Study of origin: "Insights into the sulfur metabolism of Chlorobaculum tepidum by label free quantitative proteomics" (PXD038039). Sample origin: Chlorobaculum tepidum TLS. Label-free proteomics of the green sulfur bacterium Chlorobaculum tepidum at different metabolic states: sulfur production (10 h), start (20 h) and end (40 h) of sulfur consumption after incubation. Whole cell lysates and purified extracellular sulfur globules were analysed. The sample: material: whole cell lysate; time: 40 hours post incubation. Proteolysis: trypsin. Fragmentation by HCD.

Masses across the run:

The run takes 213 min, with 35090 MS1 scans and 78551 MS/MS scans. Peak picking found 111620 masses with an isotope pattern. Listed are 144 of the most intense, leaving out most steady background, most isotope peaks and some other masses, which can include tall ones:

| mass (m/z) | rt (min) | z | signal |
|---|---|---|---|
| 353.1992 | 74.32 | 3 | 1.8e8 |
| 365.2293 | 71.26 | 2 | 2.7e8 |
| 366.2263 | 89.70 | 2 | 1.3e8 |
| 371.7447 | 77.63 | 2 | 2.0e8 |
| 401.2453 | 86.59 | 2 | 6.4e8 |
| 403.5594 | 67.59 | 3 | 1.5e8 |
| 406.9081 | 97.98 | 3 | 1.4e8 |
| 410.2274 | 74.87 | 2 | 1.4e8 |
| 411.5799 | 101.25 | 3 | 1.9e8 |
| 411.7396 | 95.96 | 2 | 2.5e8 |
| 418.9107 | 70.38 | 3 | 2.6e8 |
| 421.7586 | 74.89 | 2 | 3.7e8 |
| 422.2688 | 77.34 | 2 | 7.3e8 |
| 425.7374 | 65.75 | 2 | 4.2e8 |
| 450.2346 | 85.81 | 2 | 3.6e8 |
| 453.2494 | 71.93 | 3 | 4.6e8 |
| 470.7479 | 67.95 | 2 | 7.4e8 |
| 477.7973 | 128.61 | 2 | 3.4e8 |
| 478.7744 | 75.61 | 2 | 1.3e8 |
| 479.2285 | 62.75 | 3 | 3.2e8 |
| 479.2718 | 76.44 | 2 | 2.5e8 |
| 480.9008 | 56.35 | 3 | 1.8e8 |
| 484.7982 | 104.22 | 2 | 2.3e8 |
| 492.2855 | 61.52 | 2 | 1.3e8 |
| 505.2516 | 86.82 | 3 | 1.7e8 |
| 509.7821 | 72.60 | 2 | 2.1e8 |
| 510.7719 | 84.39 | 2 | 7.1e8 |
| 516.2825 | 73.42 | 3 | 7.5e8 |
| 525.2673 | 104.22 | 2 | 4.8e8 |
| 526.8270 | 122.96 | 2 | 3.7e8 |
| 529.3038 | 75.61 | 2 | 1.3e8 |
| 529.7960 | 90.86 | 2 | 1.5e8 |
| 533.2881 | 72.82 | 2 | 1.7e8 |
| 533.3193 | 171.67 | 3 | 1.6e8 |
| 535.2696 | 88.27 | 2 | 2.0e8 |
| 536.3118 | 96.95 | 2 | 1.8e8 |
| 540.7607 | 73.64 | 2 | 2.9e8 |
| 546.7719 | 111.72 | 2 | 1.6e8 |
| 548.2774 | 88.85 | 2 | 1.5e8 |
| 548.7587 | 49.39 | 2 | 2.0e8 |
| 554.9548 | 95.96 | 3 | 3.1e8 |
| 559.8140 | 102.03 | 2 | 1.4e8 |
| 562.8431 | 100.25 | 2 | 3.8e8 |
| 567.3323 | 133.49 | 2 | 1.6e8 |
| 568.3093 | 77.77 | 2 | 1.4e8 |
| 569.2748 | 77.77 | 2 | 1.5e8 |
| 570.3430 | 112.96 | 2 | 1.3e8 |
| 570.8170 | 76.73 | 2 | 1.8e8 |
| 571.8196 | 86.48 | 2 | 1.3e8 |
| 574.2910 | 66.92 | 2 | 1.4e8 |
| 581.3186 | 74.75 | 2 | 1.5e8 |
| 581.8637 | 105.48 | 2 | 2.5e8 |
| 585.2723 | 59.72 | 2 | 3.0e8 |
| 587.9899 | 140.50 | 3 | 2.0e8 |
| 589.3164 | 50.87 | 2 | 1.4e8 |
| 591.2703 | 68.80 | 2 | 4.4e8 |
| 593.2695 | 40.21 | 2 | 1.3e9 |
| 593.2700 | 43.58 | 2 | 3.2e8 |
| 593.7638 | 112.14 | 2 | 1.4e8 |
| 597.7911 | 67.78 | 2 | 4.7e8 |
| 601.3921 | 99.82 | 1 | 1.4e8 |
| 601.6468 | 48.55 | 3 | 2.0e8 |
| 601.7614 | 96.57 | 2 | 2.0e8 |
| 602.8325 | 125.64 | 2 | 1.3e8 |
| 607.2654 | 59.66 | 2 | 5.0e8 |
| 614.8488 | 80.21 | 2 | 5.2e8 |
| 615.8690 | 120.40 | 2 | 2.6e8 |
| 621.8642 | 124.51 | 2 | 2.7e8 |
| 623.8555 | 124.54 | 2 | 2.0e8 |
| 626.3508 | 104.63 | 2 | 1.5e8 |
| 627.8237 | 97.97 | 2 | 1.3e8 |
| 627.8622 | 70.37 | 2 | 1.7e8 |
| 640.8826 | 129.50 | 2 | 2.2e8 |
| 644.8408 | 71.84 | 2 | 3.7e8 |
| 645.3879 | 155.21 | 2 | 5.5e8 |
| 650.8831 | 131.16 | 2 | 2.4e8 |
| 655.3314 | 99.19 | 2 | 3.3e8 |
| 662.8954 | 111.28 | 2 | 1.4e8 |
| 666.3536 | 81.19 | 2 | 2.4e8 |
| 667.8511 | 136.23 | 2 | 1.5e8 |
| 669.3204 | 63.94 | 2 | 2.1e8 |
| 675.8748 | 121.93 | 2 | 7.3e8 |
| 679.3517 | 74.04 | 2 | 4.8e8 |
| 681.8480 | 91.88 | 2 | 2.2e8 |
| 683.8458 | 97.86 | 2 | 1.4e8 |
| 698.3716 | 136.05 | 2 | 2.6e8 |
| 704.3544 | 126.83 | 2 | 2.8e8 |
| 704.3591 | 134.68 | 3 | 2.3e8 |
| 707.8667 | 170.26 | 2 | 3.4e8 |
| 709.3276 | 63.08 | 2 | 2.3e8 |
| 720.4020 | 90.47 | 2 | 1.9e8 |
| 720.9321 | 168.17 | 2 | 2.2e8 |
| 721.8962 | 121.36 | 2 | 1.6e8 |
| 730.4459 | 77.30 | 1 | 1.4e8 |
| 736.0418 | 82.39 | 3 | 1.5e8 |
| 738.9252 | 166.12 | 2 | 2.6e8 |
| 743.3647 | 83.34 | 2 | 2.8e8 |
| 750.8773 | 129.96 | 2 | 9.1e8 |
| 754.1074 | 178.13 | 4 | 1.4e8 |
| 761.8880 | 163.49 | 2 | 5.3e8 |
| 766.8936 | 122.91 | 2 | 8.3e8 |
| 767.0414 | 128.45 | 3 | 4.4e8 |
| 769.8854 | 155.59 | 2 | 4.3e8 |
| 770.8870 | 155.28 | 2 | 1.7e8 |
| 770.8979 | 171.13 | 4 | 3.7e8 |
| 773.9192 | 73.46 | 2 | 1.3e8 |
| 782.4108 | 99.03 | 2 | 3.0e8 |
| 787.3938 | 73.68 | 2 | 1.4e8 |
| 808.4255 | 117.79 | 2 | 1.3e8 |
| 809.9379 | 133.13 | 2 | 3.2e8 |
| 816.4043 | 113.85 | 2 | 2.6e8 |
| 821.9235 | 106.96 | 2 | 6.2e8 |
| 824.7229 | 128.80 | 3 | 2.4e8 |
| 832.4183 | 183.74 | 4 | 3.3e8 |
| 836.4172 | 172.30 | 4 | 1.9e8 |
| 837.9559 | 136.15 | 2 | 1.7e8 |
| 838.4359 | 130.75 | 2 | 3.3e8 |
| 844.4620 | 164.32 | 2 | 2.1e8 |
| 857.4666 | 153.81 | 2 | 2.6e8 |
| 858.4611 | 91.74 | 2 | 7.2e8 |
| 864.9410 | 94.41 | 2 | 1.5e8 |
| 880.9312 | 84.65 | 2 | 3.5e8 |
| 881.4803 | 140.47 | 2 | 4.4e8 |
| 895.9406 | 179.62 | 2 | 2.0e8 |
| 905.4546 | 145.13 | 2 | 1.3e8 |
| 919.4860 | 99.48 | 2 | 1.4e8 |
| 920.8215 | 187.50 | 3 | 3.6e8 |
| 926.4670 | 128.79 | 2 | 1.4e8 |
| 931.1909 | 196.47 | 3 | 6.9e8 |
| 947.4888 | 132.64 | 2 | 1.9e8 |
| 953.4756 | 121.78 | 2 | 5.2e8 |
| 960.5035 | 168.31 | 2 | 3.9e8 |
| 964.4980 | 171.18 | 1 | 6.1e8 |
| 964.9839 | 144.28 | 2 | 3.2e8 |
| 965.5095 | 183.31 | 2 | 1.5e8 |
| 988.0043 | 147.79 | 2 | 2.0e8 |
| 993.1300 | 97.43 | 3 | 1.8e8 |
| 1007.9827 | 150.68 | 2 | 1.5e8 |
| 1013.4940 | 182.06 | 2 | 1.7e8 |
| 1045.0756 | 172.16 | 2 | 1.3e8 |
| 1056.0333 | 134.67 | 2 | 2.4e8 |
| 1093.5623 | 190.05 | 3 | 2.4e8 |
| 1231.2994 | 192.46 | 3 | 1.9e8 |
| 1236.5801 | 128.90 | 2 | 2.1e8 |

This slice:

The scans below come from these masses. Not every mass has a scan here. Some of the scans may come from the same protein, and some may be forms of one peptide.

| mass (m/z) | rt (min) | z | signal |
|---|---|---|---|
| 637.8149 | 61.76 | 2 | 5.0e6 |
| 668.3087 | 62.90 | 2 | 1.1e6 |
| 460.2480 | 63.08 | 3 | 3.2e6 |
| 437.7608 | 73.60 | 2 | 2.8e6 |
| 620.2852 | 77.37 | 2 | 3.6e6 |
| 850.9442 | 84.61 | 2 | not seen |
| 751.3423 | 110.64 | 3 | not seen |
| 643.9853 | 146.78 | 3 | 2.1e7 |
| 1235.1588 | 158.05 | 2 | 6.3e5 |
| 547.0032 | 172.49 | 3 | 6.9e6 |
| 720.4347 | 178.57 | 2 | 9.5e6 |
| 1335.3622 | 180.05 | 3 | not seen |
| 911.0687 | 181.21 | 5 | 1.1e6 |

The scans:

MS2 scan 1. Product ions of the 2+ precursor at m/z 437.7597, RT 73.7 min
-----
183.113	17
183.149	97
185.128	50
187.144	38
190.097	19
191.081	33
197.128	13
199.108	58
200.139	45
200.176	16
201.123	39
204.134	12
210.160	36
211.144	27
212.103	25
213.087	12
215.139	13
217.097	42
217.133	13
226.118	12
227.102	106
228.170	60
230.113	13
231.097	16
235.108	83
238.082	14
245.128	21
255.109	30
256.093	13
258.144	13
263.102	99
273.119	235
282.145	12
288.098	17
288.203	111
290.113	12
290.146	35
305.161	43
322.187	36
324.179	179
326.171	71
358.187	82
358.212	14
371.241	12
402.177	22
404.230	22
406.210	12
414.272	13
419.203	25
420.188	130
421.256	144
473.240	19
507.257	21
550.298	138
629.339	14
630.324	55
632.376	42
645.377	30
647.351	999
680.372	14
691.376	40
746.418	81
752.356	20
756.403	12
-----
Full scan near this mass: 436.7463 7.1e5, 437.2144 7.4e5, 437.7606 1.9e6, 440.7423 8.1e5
Call: KVPEVFR
Assignment confidence: 0.99
Also possible: nothing close
Marked peaks: y5 647.351, y5++ 324.179, y3 421.256, y4 550.298, internal-PE 227.102, y6 746.418, internal-VPE 326.171, b2 228.170, internal-PE-CO 199.108, y5-NH3 630.324, y2-NH3 305.161, b2-H2O 210.160, y2 322.187, b2-NH3 211.144, y3-NH3 404.230, internal-PEVF 473.240, a2 200.176, y5-H2O 629.339, internal-VP 197.128

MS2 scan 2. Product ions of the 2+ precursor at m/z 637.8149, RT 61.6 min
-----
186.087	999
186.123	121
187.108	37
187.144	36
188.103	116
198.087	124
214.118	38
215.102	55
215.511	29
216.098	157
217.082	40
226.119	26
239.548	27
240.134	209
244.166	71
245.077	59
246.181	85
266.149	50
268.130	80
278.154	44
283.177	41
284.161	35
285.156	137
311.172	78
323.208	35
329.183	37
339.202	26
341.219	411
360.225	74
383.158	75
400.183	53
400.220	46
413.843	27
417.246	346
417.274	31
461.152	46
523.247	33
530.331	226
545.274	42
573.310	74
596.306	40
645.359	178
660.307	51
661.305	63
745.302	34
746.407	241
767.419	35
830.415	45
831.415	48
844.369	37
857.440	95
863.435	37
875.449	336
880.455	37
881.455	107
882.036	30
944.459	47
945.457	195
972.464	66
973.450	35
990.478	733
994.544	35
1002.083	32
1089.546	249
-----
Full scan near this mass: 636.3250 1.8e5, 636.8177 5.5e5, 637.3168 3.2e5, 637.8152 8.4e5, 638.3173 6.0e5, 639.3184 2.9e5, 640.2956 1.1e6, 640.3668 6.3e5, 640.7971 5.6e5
Call: ANVDETDIGNVK
Assignment confidence: 0.99
Also possible: nothing close
Marked peaks: b2 186.087, y9 990.478, y4 417.246, y8 875.449, y10 1089.546, y7 746.407, y5 530.331, y6 645.359, b3 285.156, internal-NV-CO 186.123, y8-H2O 857.440, y2 246.181, b3-NH3 268.130, b4-NH3 383.158, y3 360.225, y9-H2O 972.464, internal-DE 245.077, internal-VD 215.102, b4 400.183, y4-NH3 400.220, internal-DETD 461.152, y10++ 545.274, internal-TD 217.082, internal-NV 214.118, internal-VD-CO 187.108, y9-NH3 973.450, b7 745.302

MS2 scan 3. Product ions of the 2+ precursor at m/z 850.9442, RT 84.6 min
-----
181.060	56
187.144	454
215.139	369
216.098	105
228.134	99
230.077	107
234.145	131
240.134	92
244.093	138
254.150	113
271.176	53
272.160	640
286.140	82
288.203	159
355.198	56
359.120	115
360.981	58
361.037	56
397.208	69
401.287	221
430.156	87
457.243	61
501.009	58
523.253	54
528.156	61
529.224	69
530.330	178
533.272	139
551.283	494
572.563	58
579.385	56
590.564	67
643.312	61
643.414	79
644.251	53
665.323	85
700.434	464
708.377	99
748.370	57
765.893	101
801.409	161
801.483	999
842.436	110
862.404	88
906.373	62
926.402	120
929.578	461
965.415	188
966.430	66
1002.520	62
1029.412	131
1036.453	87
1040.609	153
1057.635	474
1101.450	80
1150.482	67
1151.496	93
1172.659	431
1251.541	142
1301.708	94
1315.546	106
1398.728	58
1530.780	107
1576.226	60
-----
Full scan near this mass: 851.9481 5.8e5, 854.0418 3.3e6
Call: ANVDETDIGNVKLGQK
Assignment confidence: 0.15
Also possible: ANVDEDTIGNVKLGQK (0.10)
These differ by one swap of neighbours.
Marked peaks (top candidate): y11 1172.659, precursor-NH3++ 842.436, y12 1301.708, b5 529.224, y13-H2O 1398.728

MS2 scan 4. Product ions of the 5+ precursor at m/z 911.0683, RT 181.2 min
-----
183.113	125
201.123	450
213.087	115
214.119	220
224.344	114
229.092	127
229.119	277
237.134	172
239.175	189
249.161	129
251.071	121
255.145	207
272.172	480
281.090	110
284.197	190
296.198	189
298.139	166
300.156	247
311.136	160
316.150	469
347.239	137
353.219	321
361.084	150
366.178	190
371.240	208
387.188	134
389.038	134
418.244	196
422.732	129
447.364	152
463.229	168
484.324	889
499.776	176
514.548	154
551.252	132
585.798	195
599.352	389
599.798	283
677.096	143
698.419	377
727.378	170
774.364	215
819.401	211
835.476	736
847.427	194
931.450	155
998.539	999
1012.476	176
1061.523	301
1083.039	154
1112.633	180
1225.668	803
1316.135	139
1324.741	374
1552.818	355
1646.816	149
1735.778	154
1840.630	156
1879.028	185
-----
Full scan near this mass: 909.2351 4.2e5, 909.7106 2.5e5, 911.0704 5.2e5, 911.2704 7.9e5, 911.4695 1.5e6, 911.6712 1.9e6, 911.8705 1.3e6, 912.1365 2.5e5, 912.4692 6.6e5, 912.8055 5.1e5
Call: AVISLDAYPDIHVEGVVDHIYYESTLVNNVNIYHVDIVPR
Assignment confidence: 0.90
Also possible: nothing close
Marked peaks: y8 998.539, y4 484.324, y10 1225.668, y7 835.476, y2 272.172, internal-SLD 316.150, internal-IS 201.123, y5 599.352, y6 698.419, y11 1324.741, y13 1552.818, b4-H2O 353.219, internal-LD 229.119, internal-LDA 300.156, internal-VN 214.119, y3 371.240, y2-NH3 255.145, y7++ 418.244, internal-DIH 366.178, b3 284.197, y8++ 499.776, internal-HV 237.134, internal-PDIH 463.229, internal-SLD-H2O 298.139, internal-SLDA 387.188, internal-NN 229.092, internal-IS-H2O 183.113, internal-PD 213.087

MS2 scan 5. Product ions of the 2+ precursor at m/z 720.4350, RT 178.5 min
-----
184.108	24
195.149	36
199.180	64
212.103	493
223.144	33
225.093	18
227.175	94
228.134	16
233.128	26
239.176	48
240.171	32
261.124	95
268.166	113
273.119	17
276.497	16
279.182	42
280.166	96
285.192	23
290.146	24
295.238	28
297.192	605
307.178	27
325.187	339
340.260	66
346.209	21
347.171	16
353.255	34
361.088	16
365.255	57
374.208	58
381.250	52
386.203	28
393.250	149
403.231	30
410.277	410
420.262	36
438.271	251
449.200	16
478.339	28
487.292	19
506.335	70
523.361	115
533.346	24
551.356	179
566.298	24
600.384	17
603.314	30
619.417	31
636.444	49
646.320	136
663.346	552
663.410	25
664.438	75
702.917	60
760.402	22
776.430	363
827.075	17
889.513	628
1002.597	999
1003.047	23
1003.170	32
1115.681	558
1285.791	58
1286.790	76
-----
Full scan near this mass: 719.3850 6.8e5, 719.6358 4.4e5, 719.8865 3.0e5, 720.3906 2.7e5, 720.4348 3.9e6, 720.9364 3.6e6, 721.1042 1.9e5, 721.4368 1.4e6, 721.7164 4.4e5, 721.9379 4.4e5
Call: GPGLIILIPYIDR
Assignment confidence: 0.99
Also possible: nothing close
Marked peaks: y8 1002.597, y7 889.513, a4 297.192, y9 1115.681, y5 663.346, b3 212.103, a5 410.277, y6 776.430, b4 325.187, b5 438.271, b6 551.356, y5-NH3 646.320, a6 523.361, internal-PGL 268.166, internal-PY 261.124, internal-LI 227.175, y11 13C 1286.790, b7 664.438, internal-LII 340.260, internal-LI-CO 199.180, internal-IPY 374.208, y11 1285.791, internal-PGLI 381.250, a7 636.444, b5-H2O 420.262, y3 403.231, y3-NH3 386.203, b4-H2O 307.178, internal-PY-CO 233.128, a3 184.108, y4 566.298, b6-H2O 533.346, y2 290.146, internal-LIPY 487.292, y2-NH3 273.119

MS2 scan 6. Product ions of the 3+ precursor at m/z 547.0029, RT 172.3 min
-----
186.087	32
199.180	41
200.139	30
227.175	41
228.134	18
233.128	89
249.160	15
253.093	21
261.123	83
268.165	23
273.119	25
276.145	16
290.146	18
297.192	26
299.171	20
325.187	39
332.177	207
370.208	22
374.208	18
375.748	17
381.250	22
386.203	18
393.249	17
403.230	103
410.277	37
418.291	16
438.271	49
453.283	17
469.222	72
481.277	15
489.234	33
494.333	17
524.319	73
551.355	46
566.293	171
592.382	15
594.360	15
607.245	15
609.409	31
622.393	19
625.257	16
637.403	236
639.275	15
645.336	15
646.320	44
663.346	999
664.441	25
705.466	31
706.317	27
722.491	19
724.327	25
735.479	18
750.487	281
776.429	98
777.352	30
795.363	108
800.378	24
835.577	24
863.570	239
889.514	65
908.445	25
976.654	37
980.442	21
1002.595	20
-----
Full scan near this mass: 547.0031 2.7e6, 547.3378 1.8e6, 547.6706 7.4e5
Relative to scan 5, the neutral mass is about 199.13 Da heavier. Recurring here: scan 5's y2, y3, y4, y5, y6, y7 and y8. Shifted by that mass: scan 5's b4 to 524.319 (b6 here), b5 to 637.403 (b7 here), b6 to 750.487 (b8 here), b7 to 863.570 (b9 here).
Call: AKGPGLIILIPYIDR
Assignment confidence: 0.99
Also possible: nothing close
Marked peaks: y5 663.346, b8 750.487, b9 863.570, b7 637.403, y5++ 332.177, y4 566.293, y3 403.230, y6 776.429, internal-PY-CO 233.128, internal-PY 261.123, b6 524.319, y7 889.514, y5-NH3 646.320, internal-LI-CO 199.180, internal-LI 227.175, internal-GPGL 325.187, b10 976.654, internal-PYID 489.234, a7 609.409, b2 200.139, y2-NH3 273.119, a9 835.577, internal-PGL 268.165, internal-PGLI 381.250, y8 1002.595, a8 722.491, internal-IPY 374.208, y3-NH3 386.203, y2 290.146, internal-PGLII 494.333, b8++ 375.748, y5-H2O 645.336

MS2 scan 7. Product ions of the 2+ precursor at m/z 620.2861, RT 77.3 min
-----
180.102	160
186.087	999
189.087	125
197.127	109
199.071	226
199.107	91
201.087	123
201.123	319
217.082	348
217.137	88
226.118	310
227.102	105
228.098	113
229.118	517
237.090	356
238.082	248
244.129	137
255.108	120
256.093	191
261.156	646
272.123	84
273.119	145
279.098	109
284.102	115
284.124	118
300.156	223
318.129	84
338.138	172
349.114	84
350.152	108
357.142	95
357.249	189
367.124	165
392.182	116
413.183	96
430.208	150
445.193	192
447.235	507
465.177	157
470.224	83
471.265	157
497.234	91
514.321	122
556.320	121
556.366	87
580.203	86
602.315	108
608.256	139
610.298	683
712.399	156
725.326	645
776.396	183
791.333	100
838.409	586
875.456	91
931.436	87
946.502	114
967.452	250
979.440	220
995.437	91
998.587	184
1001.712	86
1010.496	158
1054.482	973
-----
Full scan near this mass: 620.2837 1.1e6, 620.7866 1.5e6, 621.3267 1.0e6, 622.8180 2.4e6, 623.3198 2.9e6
Call: GQSEIDYWNK
Assignment confidence: 0.99
Also possible: nothing close
Marked peaks: b2 186.087, y8 1054.482, y4 610.298, y2 261.156, y5 725.326, y6 838.409, internal-ID 229.118, y3 447.235, internal-SE 217.082, internal-ID-CO 201.123, y7 967.452, internal-SE-H2O 199.071, internal-SEID 445.193, b3-NH3 256.093, internal-DYW 465.177, y3-NH3 430.208, b3 273.119, y2-NH3 244.129, internal-SE-CO 189.087, b3-H2O 255.108, internal-IDY 392.182, internal-DY 279.098, internal-YW 350.152, b5-H2O 497.234

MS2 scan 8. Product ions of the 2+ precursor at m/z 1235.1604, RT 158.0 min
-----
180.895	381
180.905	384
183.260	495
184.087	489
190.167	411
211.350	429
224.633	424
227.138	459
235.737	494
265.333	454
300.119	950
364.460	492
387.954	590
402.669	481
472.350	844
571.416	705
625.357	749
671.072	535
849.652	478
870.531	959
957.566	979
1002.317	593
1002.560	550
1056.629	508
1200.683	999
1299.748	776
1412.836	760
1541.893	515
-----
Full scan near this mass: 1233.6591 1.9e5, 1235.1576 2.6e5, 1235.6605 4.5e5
Call: IGLSDDNNVEIVSGVSPSDVILVK
Assignment confidence: 0.90
Also possible: nothing close
Marked peaks: y12 1200.683, y9 957.566, y8 870.531, internal-PSD 300.119, y4 472.350, y13 1299.748, y14 1412.836, internal-PSDVIL 625.357, y5 571.416, y15 1541.893, y10 1056.629

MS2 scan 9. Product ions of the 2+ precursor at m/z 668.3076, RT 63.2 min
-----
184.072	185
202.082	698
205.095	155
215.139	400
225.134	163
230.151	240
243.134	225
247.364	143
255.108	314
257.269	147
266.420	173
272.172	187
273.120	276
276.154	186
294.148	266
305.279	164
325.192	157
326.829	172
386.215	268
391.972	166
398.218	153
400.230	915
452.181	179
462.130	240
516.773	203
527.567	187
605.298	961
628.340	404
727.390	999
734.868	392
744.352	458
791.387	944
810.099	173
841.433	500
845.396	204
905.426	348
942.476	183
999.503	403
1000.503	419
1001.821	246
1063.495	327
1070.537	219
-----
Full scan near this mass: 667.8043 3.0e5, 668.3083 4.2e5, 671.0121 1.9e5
Call: NSAGTNPFM(ox)PQR
Assignment confidence: 0.90
Also possible: nothing close
Marked peaks: y6-CH4SO 727.390, y6 791.387, y3 400.230, b2 202.082, y7-CH4SO 841.433, y9-CH4SO 13C 1000.503, y9-CH4SO 999.503, y7 905.426, y9 1063.495, b3-H2O 255.108, b3 273.120, y10-CH4SO 1070.537, b2-H2O 184.072, y8-CH4SO 942.476

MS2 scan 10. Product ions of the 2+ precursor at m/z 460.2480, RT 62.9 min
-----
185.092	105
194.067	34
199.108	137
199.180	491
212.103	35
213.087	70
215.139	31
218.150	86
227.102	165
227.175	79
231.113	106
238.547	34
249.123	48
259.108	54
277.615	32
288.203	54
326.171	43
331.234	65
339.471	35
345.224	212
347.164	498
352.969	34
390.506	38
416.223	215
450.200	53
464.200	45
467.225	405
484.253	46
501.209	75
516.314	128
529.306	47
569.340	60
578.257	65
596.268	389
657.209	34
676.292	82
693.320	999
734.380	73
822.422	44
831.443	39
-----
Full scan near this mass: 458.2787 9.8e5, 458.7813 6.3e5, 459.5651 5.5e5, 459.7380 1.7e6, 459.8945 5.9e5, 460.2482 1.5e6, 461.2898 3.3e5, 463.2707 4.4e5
Call: ILPEYER
Assignment confidence: 0.80
Also possible: nothing close
Marked peaks: y5 693.320, y5++ 347.164, a2 199.180, y3 467.225, y4 596.268, internal-PE 227.102, internal-PE-CO 199.108, y5-NH3 676.292, b2 227.175, y4-H2O 578.257, y3-NH3 450.200

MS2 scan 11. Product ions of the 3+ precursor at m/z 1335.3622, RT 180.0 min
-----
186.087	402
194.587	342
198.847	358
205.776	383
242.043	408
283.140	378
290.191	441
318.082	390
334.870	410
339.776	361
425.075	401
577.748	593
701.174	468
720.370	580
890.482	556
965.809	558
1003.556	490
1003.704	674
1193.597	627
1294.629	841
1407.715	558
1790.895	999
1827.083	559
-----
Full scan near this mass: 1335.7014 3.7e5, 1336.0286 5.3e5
Call: VYNQTALISPIDGQVIVSSLNPGQTITTSDAVMVLSDR via the M+1 peak
Assignment confidence: 0.55
Also possible: nothing close
Marked peaks: y17 1790.895, y12 1294.629, y6 720.370, y13 1407.715, y8 890.482, internal-PGQ 283.140

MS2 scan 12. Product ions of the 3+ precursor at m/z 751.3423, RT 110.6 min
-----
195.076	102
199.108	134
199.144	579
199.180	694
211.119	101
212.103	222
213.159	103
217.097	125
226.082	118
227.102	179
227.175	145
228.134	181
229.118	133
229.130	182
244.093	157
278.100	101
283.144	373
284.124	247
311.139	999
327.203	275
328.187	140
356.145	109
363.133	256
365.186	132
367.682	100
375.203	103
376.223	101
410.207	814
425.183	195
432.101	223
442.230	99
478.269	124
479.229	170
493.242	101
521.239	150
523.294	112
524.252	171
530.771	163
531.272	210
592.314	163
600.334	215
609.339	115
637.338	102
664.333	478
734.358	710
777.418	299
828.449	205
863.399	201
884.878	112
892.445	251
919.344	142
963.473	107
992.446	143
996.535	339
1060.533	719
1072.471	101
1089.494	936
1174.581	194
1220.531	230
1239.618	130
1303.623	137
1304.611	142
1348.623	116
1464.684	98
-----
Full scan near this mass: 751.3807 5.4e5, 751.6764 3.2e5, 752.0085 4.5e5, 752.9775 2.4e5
Call: no peptide assigned
Some peaks fit a peptide that may have been co-isolated: VVENPADIGEAM(ox)LK (2+, m/z 751.38): b2 199.144, b3 328.187, b4 442.230, y4 478.269, y6 664.333, y7 777.418, y8 892.445, y10 1060.533, y11 1174.581, y12 1303.623

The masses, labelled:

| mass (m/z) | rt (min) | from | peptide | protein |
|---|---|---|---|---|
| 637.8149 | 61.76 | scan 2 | ANVDETDIGNVK | CzcB-like barrel-sandwich hybrid domain-containing protein (Q8KFF0) |
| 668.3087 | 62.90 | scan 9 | NSAGTNPFM(ox)PQR | CzcB-like barrel-sandwich hybrid domain-containing protein (Q8KFF0) |
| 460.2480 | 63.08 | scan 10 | ILPEYER (uncertain) | Protein QmcA (Q8KE93), if the peptide is right |
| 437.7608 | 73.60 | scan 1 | KVPEVFR | CzcB-like barrel-sandwich hybrid domain-containing protein (Q8KFF0) |
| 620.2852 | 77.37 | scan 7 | GQSEIDYWNK | CzcB-like barrel-sandwich hybrid domain-containing protein (Q8KFF0) |
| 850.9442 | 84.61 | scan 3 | ANVDETDIGNVKLGQK (only a guess) | CzcB-like barrel-sandwich hybrid domain-containing protein (Q8KFF0), if the peptide is right |
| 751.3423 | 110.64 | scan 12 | unknown | - |
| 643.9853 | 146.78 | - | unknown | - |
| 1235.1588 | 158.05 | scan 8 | IGLSDDNNVEIVSGVSPSDVILVK | CzcB-like barrel-sandwich hybrid domain-containing protein (Q8KFF0) |
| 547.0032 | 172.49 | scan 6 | AKGPGLIILIPYIDR | Protein QmcA (Q8KE93) |
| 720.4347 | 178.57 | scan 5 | GPGLIILIPYIDR | Protein QmcA (Q8KE93) |
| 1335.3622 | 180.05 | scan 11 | VYNQTALISPIDGQVIVSSLNPGQTITTSDAVMVLSDR via the M+1 peak (uncertain) | CzcB-like barrel-sandwich hybrid domain-containing protein (Q8KFF0), if the peptide is right |
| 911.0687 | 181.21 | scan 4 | AVISLDAYPDIHVEGVVDHIYYESTLVNNVNIYHVDIVPR | CzcB-like barrel-sandwich hybrid domain-containing protein (Q8KFF0) |

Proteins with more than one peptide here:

- Scans 1, 2, 4, 7, 8 and 9: 6 peptides of CzcB-like barrel-sandwich hybrid domain-containing protein (CT0377, Q8KFF0). These scans cover residues 110-119, 162-173, 178-224, 275-298 and 307-318 of its 327 residues. Scans 3 and 11 may belong here too.
- Scans 5 and 6: 2 peptides of Protein QmcA (CT0796, Q8KE93). These scans cover residues 41-55 of its 249 residues. Scan 10 may belong here too.